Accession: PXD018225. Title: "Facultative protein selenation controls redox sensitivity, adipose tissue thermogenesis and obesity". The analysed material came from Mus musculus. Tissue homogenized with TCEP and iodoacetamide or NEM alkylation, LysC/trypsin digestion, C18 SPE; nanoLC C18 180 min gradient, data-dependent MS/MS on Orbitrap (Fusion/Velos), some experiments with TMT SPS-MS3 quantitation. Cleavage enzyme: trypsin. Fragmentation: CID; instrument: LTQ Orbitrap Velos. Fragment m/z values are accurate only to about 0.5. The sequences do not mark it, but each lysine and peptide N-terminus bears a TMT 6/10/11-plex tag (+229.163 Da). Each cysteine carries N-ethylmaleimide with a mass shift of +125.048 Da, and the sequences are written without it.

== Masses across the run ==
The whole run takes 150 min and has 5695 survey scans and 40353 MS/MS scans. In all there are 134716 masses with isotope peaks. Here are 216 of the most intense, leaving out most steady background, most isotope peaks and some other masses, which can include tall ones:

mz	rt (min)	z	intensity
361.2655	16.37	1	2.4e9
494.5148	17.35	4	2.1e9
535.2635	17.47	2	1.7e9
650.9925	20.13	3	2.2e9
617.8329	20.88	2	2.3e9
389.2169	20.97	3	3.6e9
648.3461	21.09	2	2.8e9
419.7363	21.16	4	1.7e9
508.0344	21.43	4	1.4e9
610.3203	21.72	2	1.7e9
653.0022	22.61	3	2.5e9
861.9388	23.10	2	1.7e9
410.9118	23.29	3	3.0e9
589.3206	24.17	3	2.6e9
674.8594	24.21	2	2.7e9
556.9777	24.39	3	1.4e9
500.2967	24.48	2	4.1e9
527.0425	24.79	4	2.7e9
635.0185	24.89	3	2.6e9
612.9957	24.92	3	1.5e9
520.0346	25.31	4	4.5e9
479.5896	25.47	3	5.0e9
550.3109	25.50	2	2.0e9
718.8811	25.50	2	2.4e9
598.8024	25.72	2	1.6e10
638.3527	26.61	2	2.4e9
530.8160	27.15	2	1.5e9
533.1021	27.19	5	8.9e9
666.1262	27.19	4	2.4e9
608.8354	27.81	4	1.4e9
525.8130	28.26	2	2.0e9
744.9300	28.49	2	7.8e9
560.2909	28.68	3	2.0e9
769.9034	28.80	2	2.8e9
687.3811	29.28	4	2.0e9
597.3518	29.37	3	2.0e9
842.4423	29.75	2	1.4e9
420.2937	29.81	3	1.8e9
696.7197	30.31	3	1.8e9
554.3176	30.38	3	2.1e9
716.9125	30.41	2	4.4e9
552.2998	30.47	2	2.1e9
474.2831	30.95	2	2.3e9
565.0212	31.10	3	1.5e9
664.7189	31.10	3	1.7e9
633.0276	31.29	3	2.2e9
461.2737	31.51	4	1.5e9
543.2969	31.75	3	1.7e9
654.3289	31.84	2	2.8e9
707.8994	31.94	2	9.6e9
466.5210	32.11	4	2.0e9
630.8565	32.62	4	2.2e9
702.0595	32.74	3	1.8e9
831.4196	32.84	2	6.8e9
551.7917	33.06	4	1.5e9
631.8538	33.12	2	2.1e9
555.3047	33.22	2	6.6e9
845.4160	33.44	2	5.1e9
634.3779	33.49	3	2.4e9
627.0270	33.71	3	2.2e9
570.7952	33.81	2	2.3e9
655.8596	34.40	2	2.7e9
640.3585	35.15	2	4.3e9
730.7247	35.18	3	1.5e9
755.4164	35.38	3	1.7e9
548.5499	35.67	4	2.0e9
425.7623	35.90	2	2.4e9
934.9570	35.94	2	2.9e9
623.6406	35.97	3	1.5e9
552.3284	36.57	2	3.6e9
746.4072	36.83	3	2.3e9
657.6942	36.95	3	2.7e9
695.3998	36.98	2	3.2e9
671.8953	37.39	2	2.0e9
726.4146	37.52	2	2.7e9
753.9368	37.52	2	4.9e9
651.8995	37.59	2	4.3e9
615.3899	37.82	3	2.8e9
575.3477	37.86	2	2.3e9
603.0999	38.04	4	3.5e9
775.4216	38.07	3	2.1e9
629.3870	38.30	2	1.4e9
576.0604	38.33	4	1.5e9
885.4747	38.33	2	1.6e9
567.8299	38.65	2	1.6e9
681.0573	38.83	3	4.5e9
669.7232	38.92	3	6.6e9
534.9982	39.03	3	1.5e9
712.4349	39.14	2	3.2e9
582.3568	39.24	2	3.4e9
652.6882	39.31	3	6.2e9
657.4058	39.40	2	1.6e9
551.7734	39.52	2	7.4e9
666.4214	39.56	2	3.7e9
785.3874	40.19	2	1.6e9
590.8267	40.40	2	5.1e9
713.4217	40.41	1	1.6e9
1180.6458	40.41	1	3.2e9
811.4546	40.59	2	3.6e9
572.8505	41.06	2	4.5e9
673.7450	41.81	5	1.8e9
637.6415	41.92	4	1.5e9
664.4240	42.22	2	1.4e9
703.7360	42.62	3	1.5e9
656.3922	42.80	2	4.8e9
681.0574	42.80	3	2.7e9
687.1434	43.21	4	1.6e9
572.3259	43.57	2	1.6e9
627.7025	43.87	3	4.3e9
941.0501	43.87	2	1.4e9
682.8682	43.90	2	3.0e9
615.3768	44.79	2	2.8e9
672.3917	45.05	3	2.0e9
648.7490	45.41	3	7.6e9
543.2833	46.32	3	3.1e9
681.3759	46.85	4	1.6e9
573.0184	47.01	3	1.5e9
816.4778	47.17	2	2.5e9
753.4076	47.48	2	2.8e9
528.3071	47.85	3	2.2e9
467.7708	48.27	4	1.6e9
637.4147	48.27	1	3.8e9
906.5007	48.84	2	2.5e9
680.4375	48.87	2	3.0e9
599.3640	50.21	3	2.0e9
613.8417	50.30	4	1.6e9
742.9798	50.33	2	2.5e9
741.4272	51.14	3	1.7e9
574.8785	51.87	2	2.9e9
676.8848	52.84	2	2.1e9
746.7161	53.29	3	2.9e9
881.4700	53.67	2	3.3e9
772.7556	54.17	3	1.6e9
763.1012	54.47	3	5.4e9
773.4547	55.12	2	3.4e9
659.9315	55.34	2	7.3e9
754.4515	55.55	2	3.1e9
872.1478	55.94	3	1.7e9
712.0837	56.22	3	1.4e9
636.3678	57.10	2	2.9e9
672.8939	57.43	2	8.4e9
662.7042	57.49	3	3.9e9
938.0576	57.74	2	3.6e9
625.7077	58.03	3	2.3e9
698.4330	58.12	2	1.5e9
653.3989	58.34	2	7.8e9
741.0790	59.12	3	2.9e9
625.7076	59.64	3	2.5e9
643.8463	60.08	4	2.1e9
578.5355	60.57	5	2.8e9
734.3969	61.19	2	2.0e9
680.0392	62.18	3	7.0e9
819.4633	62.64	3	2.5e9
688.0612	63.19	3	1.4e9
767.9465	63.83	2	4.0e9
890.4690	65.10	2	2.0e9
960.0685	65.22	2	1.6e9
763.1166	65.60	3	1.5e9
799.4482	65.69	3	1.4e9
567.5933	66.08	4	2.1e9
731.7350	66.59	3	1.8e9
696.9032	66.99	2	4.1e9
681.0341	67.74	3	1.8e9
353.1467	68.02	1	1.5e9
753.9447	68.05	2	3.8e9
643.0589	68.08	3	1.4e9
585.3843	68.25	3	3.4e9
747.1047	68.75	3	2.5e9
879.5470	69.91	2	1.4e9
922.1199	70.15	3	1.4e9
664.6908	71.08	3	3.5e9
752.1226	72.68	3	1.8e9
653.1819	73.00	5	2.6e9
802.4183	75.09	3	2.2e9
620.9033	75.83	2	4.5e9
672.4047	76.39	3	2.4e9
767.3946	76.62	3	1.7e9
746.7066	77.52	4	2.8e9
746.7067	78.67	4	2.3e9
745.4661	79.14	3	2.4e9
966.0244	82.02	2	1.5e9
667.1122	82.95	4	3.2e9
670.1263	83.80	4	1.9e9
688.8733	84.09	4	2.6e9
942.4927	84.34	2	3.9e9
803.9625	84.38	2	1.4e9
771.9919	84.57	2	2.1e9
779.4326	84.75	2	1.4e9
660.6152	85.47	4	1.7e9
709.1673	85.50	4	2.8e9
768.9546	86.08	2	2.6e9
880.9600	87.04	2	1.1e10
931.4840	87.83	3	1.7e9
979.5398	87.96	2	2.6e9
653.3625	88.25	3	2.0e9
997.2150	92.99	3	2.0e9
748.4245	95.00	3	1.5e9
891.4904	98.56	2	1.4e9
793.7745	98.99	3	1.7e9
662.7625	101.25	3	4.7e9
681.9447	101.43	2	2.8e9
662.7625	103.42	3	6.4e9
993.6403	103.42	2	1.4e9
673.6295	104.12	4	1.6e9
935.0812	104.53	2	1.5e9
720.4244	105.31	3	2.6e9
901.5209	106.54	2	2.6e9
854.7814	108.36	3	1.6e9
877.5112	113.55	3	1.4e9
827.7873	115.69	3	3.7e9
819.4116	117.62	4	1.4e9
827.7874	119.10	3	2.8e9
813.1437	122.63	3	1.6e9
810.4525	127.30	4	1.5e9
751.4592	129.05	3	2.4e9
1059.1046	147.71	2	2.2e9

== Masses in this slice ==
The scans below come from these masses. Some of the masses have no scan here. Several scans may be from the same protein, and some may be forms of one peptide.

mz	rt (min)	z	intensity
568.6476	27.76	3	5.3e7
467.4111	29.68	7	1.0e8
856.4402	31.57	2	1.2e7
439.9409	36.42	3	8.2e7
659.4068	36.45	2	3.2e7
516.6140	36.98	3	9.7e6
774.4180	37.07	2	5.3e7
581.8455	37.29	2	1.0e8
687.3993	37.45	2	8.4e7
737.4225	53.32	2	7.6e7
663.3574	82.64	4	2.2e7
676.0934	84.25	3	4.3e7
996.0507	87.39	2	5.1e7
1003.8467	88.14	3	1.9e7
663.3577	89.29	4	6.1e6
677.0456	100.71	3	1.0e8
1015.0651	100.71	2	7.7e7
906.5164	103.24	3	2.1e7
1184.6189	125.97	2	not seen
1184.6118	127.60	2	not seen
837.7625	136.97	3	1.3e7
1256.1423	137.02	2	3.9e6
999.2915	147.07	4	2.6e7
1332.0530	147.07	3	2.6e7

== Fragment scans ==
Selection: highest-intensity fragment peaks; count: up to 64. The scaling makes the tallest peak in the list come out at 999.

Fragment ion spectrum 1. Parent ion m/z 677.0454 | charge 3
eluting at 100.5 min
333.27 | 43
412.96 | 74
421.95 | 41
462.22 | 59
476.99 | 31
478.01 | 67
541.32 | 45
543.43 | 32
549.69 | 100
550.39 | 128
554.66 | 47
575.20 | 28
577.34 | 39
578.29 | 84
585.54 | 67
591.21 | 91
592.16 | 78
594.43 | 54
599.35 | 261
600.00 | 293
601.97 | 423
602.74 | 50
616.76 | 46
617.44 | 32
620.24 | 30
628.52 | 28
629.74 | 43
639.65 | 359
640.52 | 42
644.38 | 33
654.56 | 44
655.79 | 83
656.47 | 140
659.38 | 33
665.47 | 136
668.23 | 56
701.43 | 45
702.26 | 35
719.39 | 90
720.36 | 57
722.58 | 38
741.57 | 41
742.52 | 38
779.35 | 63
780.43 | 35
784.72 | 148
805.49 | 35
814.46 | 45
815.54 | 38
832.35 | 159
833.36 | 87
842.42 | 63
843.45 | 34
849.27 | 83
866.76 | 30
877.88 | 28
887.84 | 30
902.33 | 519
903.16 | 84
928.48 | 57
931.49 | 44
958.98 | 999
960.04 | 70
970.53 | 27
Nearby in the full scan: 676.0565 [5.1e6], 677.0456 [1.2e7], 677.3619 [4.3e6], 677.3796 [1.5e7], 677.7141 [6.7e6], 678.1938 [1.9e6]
Candidates, best first:
#1 GLLDLTQQVLQEEGTR | highly likely, 90%
Peak identities: 333.27 y(3); 462.22 y(4); 549.69 b(8)++; 591.21 y(5); 594.43 y(10)++; 599.35 b(9)++; 655.79 b(10)++; 719.39 y(6); 784.72 b(12)++; 832.35 y(7); 833.36 y(7) isotope; 842.42 b(6); 843.45 b(6) isotope; 849.27 b(13)++; 931.49 y(8); 970.53 b(7)

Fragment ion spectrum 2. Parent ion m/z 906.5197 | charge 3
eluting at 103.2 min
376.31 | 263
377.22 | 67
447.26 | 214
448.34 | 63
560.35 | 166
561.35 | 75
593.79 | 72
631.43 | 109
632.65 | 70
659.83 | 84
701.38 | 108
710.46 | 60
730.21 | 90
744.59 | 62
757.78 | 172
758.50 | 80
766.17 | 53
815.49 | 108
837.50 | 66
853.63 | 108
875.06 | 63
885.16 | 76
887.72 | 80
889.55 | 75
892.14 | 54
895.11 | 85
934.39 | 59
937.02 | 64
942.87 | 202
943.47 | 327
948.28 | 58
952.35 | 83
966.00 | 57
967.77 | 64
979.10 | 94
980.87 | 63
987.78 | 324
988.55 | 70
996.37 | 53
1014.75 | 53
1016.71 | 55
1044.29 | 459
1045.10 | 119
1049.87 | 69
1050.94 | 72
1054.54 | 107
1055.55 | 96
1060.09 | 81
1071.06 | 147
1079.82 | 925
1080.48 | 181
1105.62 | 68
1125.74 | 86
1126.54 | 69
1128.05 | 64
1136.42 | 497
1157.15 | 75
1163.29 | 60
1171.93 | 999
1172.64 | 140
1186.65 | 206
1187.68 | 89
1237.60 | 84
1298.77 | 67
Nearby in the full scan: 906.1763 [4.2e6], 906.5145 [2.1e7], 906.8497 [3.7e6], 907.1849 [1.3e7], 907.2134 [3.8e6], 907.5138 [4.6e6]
Candidates, best first:
#1 QLQELNVAYNGAGDTVALALAK | highly likely, 90%
Peak identities: 376.31 y(1); 377.22 y(1) isotope; 447.26 y(2); 448.34 y(2) isotope; 560.35 y(3); 561.35 y(3) isotope; 631.43 y(4); 710.46 b(4)-H2O; 730.21 b(11)++; 744.59 y(5); 815.49 y(6); 943.47 b(16)-H2O++; 952.35 b(16)++; 987.78 b(17)++; 1044.29 b(18)++; 1054.54 b(7); 1060.09 y(19)++; 1071.06 b(19)-H2O++ or b(19)-NH3++; 1079.82 b(19)++; 1125.74 b(8); 1136.42 b(20)++; 1171.93 b(21)++; 1187.68 y(10)

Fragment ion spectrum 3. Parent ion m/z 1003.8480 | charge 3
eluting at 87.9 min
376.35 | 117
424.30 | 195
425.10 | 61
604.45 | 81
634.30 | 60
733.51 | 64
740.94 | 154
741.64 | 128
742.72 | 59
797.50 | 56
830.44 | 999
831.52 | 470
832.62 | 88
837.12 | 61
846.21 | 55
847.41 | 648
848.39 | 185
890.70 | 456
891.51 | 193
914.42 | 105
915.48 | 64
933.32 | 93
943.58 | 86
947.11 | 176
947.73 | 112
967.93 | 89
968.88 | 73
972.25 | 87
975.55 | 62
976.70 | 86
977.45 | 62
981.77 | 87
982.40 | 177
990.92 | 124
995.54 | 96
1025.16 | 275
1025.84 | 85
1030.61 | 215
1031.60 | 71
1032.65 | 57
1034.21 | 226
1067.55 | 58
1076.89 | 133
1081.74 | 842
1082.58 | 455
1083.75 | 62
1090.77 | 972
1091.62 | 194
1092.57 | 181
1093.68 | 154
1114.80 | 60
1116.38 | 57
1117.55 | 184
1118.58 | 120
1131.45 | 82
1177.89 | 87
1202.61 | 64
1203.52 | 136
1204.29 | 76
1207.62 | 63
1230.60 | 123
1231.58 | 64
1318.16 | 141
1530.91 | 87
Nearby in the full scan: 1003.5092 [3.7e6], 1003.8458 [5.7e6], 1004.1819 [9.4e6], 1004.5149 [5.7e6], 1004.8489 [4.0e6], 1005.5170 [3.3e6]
Candidates, best first:
#1 RGMSADPEEYDLADLSSLPEIDK | almost certain, 99%
Peak identities: 376.35 y(1); 424.30 b(6)++; 604.45 y(3); 733.51 y(4); 740.94 b(11)++; 797.50 b(12)++; 830.44 y(5); 831.52 y(5) isotope; 847.41 b(6); 848.39 b(6) isotope; 890.70 b(14)++; 943.58 y(6); 947.11 b(15)++; 990.92 b(16)++; 1030.61 y(7); 1031.60 y(7) isotope; 1034.21 b(17)++; 1081.74 b(18)-H2O++ or y(17)++; 1090.77 b(18)++; 1117.55 y(8); 1118.58 y(8) isotope; 1202.61 b(9); 1203.52 b(20)++; 1230.60 y(9); 1231.58 y(9) isotope

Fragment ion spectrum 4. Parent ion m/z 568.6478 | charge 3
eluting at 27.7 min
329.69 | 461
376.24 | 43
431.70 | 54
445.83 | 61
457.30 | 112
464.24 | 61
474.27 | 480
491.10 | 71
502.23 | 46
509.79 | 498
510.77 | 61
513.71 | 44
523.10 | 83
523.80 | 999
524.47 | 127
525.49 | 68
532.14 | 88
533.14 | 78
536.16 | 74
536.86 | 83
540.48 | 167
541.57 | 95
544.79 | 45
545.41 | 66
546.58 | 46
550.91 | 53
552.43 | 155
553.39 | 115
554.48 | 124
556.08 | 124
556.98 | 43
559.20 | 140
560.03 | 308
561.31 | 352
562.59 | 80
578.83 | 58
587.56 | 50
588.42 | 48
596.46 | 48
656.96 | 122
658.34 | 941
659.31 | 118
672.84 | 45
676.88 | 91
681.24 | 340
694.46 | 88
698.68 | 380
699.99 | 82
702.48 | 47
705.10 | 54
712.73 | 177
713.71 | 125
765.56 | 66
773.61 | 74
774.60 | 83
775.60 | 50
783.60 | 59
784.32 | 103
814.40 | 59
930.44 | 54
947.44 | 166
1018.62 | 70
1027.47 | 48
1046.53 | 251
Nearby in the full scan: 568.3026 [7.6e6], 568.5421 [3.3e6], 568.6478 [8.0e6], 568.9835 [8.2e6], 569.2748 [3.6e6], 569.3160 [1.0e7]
Candidates, best first:
#1 RGGVSGFGVPPASMR | almost certain, 99%
Peak identities: 329.69 y(6)++; 376.24 y(3)-NH3; 445.83 b(7)++; 464.24 y(4); 474.27 b(8)++; 509.79 y(10)++; 523.80 b(9)++; 561.31 y(5); 658.34 y(6); 659.31 y(6) isotope; 699.99 b(13)++; 765.56 b(14)++; 814.40 y(8); 947.44 b(8); 1018.62 y(10); 1046.53 b(9)

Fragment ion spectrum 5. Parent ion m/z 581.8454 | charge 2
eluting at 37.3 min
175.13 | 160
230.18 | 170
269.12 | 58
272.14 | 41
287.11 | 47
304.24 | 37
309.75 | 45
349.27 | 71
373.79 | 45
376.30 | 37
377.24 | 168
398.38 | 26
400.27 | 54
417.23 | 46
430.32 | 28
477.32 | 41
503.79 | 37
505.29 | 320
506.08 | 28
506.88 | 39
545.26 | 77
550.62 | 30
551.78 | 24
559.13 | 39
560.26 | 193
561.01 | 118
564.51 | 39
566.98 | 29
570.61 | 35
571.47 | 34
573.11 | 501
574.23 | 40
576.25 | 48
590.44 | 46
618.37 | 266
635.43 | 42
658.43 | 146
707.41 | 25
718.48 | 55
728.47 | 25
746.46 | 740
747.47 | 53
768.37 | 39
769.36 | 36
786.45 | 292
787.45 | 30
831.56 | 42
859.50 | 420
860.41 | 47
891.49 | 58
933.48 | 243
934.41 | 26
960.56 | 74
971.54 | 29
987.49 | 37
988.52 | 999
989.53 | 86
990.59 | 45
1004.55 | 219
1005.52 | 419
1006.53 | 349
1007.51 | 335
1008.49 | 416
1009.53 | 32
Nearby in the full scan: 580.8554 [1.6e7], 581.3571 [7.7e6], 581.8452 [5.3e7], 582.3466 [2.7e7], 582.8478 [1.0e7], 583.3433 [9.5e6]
Candidates, best first:
#1 FQLQIER | almost certain, 99%
Peak identities: 175.13 y(1); 287.11 y(2)-NH3; 304.24 y(2); 349.27 a(1); 377.24 b(1); 400.27 y(3)-NH3; 417.23 y(3); 477.32 a(2); 505.29 b(2); 545.26 y(4); 573.11 parent-H2O++; 590.44 a(3); 618.37 b(3); 658.43 y(5); 718.48 a(4); 728.47 b(4)-H2O; 746.46 b(4); 747.47 b(4) isotope; 768.37 y(6)-H2O; 786.45 y(6); 787.45 y(6) isotope; 831.56 a(5); 859.50 b(5); 860.41 b(5) isotope; 960.56 a(6); 971.54 b(6)-NH3; 988.52 b(6); 989.53 b(6) isotope

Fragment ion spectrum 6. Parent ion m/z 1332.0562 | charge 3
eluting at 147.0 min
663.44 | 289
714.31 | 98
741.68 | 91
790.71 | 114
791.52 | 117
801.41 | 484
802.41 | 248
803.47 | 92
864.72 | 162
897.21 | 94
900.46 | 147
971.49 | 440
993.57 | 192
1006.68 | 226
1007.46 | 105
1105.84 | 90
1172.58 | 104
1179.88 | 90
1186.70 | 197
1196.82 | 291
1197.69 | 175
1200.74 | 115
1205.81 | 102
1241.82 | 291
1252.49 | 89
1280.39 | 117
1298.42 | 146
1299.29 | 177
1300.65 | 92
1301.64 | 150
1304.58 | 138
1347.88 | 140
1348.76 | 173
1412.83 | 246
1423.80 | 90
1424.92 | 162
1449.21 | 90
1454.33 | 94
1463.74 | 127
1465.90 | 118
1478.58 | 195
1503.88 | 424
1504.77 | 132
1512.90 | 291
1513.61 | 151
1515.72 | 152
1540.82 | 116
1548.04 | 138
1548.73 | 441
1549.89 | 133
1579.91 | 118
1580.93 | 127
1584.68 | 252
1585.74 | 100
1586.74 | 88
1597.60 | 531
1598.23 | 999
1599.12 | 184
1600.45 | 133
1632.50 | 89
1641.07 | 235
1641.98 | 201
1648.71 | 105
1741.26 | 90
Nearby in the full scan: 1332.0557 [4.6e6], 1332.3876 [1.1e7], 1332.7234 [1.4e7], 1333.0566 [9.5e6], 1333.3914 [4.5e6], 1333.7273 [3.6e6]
Candidates, best first:
#1 LKPPFPADVGVFGCPTTVANVETVAVSPTICR | highly likely, 90%
Peak identities: 714.31 y(5); 790.71 b(11)++; 801.41 y(6); 802.41 y(6) isotope; 900.46 y(7); 971.49 y(8); 1006.68 b(14)++; 1105.84 b(16)++ or y(19)++; 1196.82 b(18)-H2O++; 1205.81 b(18)++; 1298.42 b(20)++; 1300.65 y(11); 1347.88 b(21)++; 1423.80 b(9); 1513.61 y(13); 1548.04 b(25)++; 1579.91 b(11); 1580.93 b(11) isotope; 1584.68 y(14); 1585.74 y(14) isotope; 1597.60 b(26)++; 1641.07 b(27)++

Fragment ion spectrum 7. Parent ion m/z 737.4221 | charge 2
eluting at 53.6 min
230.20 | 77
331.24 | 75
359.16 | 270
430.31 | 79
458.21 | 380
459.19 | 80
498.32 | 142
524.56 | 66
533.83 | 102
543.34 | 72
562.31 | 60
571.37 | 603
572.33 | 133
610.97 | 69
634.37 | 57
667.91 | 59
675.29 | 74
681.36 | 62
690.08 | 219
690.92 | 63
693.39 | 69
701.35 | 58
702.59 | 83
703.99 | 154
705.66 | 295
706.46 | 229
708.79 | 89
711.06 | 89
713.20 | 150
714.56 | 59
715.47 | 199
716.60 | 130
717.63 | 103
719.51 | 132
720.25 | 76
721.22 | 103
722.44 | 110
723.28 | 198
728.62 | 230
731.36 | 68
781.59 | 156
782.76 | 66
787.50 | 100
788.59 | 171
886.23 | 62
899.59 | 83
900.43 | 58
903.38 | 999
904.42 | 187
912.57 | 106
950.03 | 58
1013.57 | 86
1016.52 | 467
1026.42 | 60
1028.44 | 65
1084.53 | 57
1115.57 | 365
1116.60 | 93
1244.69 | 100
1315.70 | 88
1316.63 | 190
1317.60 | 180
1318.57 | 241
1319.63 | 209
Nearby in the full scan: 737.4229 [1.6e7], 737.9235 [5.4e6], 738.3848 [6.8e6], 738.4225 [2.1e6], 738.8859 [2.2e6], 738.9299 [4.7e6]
Candidates, best first:
#1 EVLPLMTAAGSR | almost certain, 99%
Peak identities: 331.24 a(1); 359.16 b(1); 430.31 a(2); 458.21 b(2); 459.19 b(2) isotope; 543.34 a(3); 562.31 y(6); 571.37 b(3); 572.33 b(3) isotope; 675.29 y(7)-H2O; 693.39 y(7); 728.62 parent-H2O++; 781.59 b(5); 782.76 b(5) isotope; 903.38 y(9); 904.42 y(9) isotope; 912.57 b(6); 1013.57 b(7); 1016.52 y(10); 1084.53 b(8); 1115.57 y(11); 1116.60 y(11) isotope

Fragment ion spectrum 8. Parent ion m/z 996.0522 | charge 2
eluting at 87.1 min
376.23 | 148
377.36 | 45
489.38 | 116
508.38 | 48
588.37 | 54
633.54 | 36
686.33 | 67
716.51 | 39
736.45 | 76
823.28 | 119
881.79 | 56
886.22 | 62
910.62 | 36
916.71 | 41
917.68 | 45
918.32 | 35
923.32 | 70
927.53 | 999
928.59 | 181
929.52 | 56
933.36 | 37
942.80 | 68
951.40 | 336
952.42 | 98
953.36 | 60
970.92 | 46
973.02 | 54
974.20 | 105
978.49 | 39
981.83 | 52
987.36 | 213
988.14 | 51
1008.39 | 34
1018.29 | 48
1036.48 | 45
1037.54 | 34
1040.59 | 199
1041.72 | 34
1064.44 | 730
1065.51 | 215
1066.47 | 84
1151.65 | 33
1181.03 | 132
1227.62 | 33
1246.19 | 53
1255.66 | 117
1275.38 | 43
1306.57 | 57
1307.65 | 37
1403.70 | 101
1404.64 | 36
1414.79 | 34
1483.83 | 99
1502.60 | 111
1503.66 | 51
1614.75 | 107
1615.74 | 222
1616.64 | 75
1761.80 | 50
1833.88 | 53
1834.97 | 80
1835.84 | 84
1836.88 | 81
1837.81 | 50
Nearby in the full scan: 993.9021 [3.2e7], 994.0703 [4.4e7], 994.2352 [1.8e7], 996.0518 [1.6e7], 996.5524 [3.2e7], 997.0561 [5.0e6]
Candidates, best first:
#1 FMCSQLPNQVLK | almost certain, 99%
Peak identities: 376.23 y(1); 377.36 y(1) isotope; 489.38 y(2); 588.37 y(3); 716.51 y(4); 823.28 b(4); 923.32 a(5); 927.53 y(6); 928.59 y(6) isotope; 933.36 b(5)-H2O; 951.40 b(5); 952.42 b(5) isotope; 1036.48 a(6); 1040.59 y(7); 1041.72 y(7) isotope; 1064.44 b(6); 1065.51 b(6) isotope; 1151.65 y(8)-NH3; 1255.66 y(9); 1403.70 b(9); 1404.64 b(9) isotope; 1483.83 y(10); 1502.60 b(10); 1503.66 b(10) isotope; 1614.75 y(11); 1615.74 b(11); 1616.64 b(11) isotope

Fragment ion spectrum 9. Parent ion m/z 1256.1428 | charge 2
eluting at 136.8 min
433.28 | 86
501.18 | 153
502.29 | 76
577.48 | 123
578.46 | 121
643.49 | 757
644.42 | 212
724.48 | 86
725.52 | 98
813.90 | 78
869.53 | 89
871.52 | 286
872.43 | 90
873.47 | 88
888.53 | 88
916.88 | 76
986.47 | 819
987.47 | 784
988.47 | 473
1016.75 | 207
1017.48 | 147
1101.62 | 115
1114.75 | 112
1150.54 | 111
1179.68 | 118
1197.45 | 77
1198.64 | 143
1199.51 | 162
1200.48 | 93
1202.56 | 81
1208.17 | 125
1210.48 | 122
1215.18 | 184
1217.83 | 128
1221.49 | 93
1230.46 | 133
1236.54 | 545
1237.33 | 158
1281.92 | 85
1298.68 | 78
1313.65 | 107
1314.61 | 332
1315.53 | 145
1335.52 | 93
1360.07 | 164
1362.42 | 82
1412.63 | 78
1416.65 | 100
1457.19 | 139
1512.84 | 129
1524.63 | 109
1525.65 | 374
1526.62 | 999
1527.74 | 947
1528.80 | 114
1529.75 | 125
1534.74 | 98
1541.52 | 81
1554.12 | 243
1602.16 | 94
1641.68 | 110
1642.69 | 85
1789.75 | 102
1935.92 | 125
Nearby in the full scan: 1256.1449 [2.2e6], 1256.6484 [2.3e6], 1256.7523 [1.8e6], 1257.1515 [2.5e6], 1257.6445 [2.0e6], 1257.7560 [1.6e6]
Candidates, best first:
#1 LAYFFDPDVLTEGELAPNDR | highly likely, 90%
Peak identities: 501.18 y(4); 577.48 b(3); 724.48 b(4); 871.52 b(5); 872.43 b(5) isotope; 986.47 b(6); 1101.62 y(10); 1197.45 y(11)-NH3; 1198.64 b(8); 1313.65 y(12); 1525.65 y(14)

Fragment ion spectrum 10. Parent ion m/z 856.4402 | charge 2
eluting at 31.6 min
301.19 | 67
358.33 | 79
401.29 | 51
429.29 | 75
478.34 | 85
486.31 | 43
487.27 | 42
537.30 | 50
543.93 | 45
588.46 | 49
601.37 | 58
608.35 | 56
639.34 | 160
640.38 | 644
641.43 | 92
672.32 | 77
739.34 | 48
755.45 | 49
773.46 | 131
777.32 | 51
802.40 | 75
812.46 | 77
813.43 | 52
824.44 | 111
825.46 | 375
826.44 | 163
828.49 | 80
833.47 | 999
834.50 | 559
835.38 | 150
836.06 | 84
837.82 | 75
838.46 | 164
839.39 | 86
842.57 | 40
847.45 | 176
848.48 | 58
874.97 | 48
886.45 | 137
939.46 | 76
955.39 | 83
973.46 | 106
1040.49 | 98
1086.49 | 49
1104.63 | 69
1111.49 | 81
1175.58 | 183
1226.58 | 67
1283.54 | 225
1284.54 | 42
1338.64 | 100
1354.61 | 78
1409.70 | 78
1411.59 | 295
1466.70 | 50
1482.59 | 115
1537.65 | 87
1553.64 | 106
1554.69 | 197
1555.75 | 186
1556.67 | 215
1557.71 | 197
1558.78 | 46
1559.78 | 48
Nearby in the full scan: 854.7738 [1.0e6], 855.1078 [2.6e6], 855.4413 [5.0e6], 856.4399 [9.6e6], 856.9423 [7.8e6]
Candidates, best first:
#1 AGAGS(fo)ATLSMAYAGAR | highly likely, 90%
Peak identities: 301.19 b(1); 358.33 b(2); 401.29 a(3); 429.29 b(3); 486.31 b(4); 537.30 y(5); 601.37 b(5); 608.35 y(6); 672.32 b(6); 739.34 y(7); 755.45 b(7)-H2O; 773.46 b(7); 847.45 parent-H2O++; 886.45 b(8); 939.46 y(9); 955.39 b(9)-H2O; 973.46 b(9); 1040.49 y(10); 1086.49 b(10)-H2O; 1104.63 b(10); 1111.49 y(11); 1175.58 b(11); 1226.58 y(12); 1283.54 y(13); 1284.54 y(13) isotope; 1338.64 b(12); 1354.61 y(14); 1409.70 b(13); 1411.59 y(15); 1466.70 b(14); 1537.65 b(15)

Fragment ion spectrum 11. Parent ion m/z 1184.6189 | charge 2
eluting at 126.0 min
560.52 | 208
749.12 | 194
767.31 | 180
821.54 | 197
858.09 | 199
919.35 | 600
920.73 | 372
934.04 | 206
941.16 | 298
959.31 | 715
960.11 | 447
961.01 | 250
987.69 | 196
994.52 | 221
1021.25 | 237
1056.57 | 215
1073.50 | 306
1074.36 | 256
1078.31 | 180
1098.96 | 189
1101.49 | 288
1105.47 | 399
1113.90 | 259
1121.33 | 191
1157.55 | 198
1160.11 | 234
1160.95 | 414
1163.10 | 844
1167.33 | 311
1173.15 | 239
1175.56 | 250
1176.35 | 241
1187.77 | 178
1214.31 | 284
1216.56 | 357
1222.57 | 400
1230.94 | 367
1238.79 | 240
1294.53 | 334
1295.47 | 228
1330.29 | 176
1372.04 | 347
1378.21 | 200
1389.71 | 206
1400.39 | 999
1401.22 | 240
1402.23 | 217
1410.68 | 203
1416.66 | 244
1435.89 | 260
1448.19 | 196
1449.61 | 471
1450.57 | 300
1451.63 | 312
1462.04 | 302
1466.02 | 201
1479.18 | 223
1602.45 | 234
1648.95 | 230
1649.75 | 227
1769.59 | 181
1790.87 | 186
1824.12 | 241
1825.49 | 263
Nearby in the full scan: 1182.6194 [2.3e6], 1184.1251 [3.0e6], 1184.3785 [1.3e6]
Candidates, best first:
#1 FSNILDQVCVQCYK | highly likely, 90%
Peak identities: 767.31 y(3); 919.35 b(6); 994.52 y(5); 1175.56 parent-H2O++; 1222.57 y(6); 1449.61 y(8); 1450.57 y(8) isotope; 1790.87 y(11)

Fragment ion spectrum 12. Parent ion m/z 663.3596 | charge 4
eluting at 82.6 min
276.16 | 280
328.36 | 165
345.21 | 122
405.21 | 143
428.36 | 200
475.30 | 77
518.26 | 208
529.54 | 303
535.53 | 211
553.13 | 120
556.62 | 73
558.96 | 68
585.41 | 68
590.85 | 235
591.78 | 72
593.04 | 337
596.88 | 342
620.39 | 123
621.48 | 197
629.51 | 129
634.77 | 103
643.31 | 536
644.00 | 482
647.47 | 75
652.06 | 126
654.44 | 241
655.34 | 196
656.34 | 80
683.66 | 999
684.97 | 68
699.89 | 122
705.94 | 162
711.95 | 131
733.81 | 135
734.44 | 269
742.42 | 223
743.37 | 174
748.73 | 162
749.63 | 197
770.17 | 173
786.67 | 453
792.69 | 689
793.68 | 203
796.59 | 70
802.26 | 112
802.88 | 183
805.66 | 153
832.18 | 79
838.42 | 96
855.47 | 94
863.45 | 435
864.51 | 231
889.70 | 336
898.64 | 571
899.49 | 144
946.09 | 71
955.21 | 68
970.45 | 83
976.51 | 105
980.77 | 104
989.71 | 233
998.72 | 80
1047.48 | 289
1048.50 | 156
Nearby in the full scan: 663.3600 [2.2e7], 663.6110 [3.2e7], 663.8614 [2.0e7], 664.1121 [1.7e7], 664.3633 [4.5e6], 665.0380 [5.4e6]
Candidates, best first:
#1 LT(fo)LYDIAHTPGVAADLSHIETR | highly likely, 85%
#2 something unlisted | less likely, 15%
Peak identities: 276.16 y(2); 328.36 y(5)++; 405.21 y(3); 428.36 y(7)++; 518.26 y(4); 558.96 y(16)+++; 585.41 b(3); 593.04 b(8)++; 596.88 y(17)+++; 634.77 y(12)++; 643.31 b(9)++; 655.34 y(5); 656.34 y(5) isotope; 683.66 y(13)++; 733.81 y(14)++; 742.42 y(6); 770.17 b(12)++ or y(21)+++; 792.69 b(20)+++; 796.59 b(13)-H2O++; 802.88 y(15)++; 805.66 b(13)++; 832.18 b(14)-H2O++; 838.42 y(7)-NH3 or y(16)++; 855.47 y(7); 863.45 b(5); 864.51 b(5) isotope; 889.70 b(15)-H2O++; 898.64 b(15)++; 946.09 b(16)-H2O++; 955.21 b(16)++; 970.45 y(8); 976.51 b(6); 989.71 b(17)-H2O++; 998.72 b(17)++; 1047.48 b(7); 1048.50 b(7) isotope

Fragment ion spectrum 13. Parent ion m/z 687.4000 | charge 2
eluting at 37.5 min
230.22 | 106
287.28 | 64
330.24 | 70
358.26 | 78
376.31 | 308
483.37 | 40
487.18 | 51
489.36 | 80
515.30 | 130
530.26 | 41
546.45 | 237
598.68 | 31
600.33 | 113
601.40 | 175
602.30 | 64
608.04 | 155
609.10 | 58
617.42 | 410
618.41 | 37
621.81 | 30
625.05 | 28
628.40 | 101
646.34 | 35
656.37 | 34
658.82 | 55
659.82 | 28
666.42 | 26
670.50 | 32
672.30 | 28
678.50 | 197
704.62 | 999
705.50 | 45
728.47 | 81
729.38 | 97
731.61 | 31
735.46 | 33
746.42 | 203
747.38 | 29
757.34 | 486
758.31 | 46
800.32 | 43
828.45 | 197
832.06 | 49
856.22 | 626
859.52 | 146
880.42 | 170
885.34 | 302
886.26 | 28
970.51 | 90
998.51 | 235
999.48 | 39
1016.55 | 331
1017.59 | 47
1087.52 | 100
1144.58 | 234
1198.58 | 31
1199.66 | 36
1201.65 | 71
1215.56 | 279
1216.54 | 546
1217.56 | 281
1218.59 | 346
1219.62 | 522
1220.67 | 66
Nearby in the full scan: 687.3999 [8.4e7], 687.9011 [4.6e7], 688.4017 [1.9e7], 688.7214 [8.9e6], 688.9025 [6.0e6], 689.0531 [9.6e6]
Candidates, best first:
#1 GCLEAGIK | almost certain, 99%
Peak identities: 287.28 b(1); 358.26 y(1)-H2O; 376.31 y(1); 487.18 a(2); 489.36 y(2); 515.30 b(2); 546.45 y(3); 600.33 a(3); 617.42 y(4); 618.41 y(4) isotope; 628.40 b(3); 678.50 parent-H2O++; 728.47 y(5)-H2O; 729.38 y(5)-NH3 or a(4); 746.42 y(5); 747.38 y(5) isotope; 757.34 b(4); 758.31 b(4) isotope; 828.45 b(5); 859.52 y(6); 885.34 b(6); 886.26 b(6) isotope; 970.51 a(7); 998.51 b(7); 999.48 b(7) isotope; 1087.52 y(7)

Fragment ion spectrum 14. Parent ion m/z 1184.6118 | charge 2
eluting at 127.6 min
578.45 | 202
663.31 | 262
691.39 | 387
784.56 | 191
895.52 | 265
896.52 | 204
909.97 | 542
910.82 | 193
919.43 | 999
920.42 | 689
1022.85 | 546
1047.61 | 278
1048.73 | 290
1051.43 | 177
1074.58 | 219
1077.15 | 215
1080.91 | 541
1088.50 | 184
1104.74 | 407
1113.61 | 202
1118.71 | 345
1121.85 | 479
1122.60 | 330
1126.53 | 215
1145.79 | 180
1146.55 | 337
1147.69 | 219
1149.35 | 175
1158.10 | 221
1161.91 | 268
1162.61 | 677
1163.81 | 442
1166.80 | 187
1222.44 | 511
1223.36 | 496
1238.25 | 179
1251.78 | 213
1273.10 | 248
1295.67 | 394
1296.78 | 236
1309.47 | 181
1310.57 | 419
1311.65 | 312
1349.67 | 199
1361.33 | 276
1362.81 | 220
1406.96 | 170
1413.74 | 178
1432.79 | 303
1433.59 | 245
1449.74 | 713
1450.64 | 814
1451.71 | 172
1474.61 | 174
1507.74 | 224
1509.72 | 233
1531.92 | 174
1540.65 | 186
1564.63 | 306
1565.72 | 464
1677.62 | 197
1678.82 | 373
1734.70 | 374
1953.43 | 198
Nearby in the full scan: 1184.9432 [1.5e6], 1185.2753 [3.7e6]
Same precursor as scan 11, but 2 min later. Shared peaks include that scan's b(6), y(6) and y(8).
Candidates, best first:
#1 FSNILDQVCVQCYK | almost certain, 99%
Peak identities: 663.31 a(4); 691.39 b(4); 895.52 y(4); 919.43 b(6); 920.42 b(6) isotope; 1047.61 b(7); 1146.55 b(8); 1147.69 b(8) isotope; 1222.44 y(6); 1223.36 y(6) isotope; 1449.74 y(8); 1564.63 y(9); 1677.62 y(10)

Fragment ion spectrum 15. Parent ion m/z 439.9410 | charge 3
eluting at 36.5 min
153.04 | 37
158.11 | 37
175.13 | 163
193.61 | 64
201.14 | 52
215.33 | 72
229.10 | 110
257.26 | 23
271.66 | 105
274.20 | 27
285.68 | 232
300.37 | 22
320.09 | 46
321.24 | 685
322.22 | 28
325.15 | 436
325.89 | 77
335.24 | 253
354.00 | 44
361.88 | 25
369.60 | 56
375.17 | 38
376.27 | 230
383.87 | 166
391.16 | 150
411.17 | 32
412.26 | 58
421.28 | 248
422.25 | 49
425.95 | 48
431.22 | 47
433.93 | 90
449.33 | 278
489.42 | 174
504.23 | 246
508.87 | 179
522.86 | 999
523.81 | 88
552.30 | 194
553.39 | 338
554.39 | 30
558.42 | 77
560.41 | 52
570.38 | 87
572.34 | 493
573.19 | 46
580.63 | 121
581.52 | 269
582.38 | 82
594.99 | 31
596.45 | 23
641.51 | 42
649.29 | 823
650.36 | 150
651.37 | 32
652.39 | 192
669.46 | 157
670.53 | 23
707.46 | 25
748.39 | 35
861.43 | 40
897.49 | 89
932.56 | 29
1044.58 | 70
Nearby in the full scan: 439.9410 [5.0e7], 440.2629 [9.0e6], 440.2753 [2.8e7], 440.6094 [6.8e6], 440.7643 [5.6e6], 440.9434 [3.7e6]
Candidates, best first:
#1 RALVPMFVR | almost certain, 99%
Peak identities: 158.11 y(1)-NH3; 175.13 y(1); 193.61 b(1)++; 229.10 b(2)++; 257.26 y(2)-NH3; 274.20 y(2); 285.68 b(3)++; 325.15 y(5)++; 335.24 b(4)++; 383.87 b(5)++; 421.28 y(3); 422.25 y(3) isotope; 431.22 y(7)++; 433.93 parent-H2O+++; 449.33 b(6)++; 522.86 b(7)++; 552.30 y(4); 553.39 b(3)-NH3; 554.39 b(3)-NH3 isotope; 570.38 b(3); 572.34 b(8)++; 649.29 y(5); 650.36 y(5) isotope; 669.46 b(4); 670.53 b(4) isotope; 748.39 y(6); 861.43 y(7); 897.49 b(6); 932.56 y(8); 1044.58 b(7)

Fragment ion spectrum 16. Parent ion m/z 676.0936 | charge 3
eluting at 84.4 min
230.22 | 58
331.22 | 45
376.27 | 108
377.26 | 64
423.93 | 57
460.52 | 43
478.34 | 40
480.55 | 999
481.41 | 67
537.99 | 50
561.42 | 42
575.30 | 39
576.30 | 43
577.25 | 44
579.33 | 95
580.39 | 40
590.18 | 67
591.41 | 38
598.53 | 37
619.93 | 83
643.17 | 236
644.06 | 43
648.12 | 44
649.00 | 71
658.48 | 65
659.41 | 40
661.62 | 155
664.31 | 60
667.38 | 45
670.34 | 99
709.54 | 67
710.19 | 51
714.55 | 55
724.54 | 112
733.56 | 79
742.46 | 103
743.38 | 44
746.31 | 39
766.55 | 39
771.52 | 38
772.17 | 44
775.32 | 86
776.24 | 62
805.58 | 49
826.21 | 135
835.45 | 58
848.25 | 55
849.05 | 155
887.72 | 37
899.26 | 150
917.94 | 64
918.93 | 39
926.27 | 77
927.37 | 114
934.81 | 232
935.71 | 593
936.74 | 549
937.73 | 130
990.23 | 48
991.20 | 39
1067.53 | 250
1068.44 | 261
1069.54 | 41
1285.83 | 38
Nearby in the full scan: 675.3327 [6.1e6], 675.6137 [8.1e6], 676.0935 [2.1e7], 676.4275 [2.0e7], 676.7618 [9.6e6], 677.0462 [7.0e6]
Candidates, best first:
#1 TFTYPLDLIKK | almost certain, 99%
Peak identities: 331.22 b(1); 376.27 y(1); 478.34 b(2); 480.55 y(4)++; 537.99 y(5)++; 561.42 b(3)-H2O; 579.33 b(3); 580.39 b(3) isotope; 643.17 y(7)++; 670.34 parent-H2O+++; 724.54 y(8)++; 733.56 y(2); 742.46 b(4); 743.38 b(4) isotope; 775.32 y(9)++; 826.21 b(10)++; 1067.53 b(7)

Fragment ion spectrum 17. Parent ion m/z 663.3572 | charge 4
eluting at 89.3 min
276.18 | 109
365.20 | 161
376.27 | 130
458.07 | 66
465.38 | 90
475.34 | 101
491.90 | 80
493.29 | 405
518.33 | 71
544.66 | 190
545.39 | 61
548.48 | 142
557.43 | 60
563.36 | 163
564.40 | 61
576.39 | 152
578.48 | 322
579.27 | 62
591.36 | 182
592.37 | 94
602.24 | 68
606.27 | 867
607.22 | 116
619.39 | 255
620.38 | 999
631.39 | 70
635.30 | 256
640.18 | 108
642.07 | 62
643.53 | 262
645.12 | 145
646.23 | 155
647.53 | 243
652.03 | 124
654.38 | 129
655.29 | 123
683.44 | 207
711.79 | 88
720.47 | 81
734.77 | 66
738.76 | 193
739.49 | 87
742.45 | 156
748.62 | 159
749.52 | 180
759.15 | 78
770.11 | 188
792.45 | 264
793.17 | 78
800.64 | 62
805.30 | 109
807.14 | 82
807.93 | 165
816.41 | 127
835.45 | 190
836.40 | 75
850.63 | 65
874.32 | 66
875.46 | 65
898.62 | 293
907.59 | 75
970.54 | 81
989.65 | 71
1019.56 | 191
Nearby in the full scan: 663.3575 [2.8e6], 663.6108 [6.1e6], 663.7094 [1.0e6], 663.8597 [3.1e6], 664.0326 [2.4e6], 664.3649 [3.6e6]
Same precursor as scan 12, but 7 min later. A modification may sit on another residue here, which would move the fragments between the two sites. Shared peaks include that scan's b(9)++, b(13)++, b(15)++, y(2), y(4), y(6), y(8) and y(13)++.
Candidates, best first:
#1 LTLYDIAHT(fo)PGVAADLSHIETR | highly likely, 90%
Peak identities: 276.18 y(2); 518.33 y(4); 557.43 b(3); 606.27 y(11)++ or y(17)+++; 635.30 y(12)++; 643.53 b(9)++; 683.44 y(13)++; 720.47 b(4) or b(11)++; 742.45 y(6); 770.11 b(12)++ or y(21)+++; 805.30 b(13)++; 816.41 y(15)++; 835.45 b(5); 836.40 b(5) isotope; 898.62 b(15)++; 970.54 y(8); 989.65 b(17)-H2O++; 1019.56 b(7)

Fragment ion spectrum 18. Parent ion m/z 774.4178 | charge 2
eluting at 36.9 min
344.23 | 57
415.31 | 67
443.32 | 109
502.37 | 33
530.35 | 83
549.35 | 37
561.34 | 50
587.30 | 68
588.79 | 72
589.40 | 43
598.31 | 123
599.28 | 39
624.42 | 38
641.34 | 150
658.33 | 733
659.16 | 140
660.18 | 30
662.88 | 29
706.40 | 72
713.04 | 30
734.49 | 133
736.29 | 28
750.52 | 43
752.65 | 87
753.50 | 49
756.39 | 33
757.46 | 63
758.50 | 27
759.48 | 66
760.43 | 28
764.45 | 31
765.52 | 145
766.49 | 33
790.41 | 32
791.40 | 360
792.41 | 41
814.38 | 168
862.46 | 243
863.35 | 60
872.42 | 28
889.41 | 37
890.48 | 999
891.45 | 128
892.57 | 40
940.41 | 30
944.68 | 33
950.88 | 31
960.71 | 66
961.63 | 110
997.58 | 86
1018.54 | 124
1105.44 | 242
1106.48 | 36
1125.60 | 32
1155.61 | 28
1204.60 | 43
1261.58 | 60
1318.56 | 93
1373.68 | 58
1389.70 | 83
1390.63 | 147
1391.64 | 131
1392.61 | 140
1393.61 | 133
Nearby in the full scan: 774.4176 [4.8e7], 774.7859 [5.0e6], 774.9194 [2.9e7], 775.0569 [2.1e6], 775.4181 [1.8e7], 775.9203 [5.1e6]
Compared with scan 4, this peptide measures about 156.10 Da lighter. Recurring here: that scan's y(5), y(6), y(8) and y(10). Shifted by that mass: scan 4's b(8) to 791.40 (b(7) here), b(9) to 890.48 (b(8) here).
Candidates, best first:
#1 GGVSGFGVPPASMR | almost certain, 99%
Peak identities: 344.23 b(2); 415.31 a(3); 443.32 b(3); 502.37 a(4); 530.35 b(4); 561.34 y(5); 587.30 b(5); 641.34 y(6)-NH3; 658.33 y(6); 659.16 y(6) isotope; 706.40 a(6); 734.49 b(6); 757.46 y(7); 758.50 y(7) isotope; 765.52 parent-H2O++; 791.40 b(7); 792.41 b(7) isotope; 814.38 y(8); 862.46 a(8); 872.42 b(8)-H2O; 890.48 b(8); 891.45 b(8) isotope; 961.63 y(9); 1018.54 y(10); 1105.44 y(11); 1106.48 y(11) isotope; 1155.61 b(11); 1204.60 y(12); 1261.58 y(13); 1373.68 b(13)

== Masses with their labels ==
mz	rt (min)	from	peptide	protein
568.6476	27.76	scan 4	RGGVSGFGVPPASMR	Derl1
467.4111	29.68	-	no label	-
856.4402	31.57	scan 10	AGAGS(fo)ATLSMAYAGAR	Mdh2
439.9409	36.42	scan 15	RALVPMFVR	Por
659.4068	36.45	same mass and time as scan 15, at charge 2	RALVPMFVR	Por
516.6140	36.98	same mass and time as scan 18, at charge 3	GGVSGFGVPPASMR	Derl1
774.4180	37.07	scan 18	GGVSGFGVPPASMR	Derl1
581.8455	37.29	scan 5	FQLQIER	Slc25a19
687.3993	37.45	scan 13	GCLEAGIK	Nlrx1
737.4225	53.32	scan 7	EVLPLMTAAGSR	Nlrx1
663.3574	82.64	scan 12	LT(fo)LYDIAHTPGVAADLSHIETR	Mdh2
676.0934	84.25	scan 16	TFTYPLDLIKK	Slc25a19
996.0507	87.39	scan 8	FMCSQLPNQVLK	Ehd4
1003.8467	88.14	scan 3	RGMSADPEEYDLADLSSLPEIDK	Por
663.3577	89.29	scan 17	LTLYDIAHT(fo)PGVAADLSHIETR	Mdh2
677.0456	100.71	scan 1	GLLDLTQQVLQEEGTR	Slc25a19
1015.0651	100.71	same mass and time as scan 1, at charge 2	GLLDLTQQVLQEEGTR	Slc25a19
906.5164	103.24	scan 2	QLQELNVAYNGAGDTVALALAK	Nlrx1
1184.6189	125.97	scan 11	FSNILDQVCVQCYK	Tut7
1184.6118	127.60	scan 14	FSNILDQVCVQCYK	Tut7
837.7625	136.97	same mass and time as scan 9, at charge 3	LAYFFDPDVLTEGELAPNDR	Tut7
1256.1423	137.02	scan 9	LAYFFDPDVLTEGELAPNDR	Tut7
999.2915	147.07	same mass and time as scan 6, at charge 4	LKPPFPADVGVFGCPTTVANVETVAVSPTICR	Ndufv1
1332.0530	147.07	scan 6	LKPPFPADVGVFGCPTTVANVETVAVSPTICR	Ndufv1

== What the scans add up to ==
- Scans 1, 5 and 16: 3 peptides of Mitochondrial thiamine pyrophosphate carrier (Slc25a19, Q9DAM5). These scans cover residues 43-49, 232-242 and 264-279 of its 318 residues.
- Scans 2, 7 and 13: 3 peptides of NLR family member X1 (Nlrx1, Q3TL44). These scans cover residues 225-236, 451-458 and 836-857 of its 975 residues.
- Scans 3 and 15: 2 peptides of NADPH--cytochrome P450 reductase (Por, P37040). These scans cover residues 108-130 and 506-514 of its 678 residues.
- Scans 4 and 18: 2 peptides of Derlin-1 (Derl1, Q99J56). These scans cover residues 214-228 of its 251 residues.
- Scans 9, 11 and 14: 2 peptides of Terminal uridylyltransferase 7 (Tut7, Q5BLK4). These scans cover residues 993-1006 and 1322-1341 of its 1491 residues.
- Scans 10, 12 and 17: 2 peptides of Malate dehydrogenase, mitochondrial (Mdh2, P08249). These scans cover residues 53-74 and 242-257 of its 338 residues.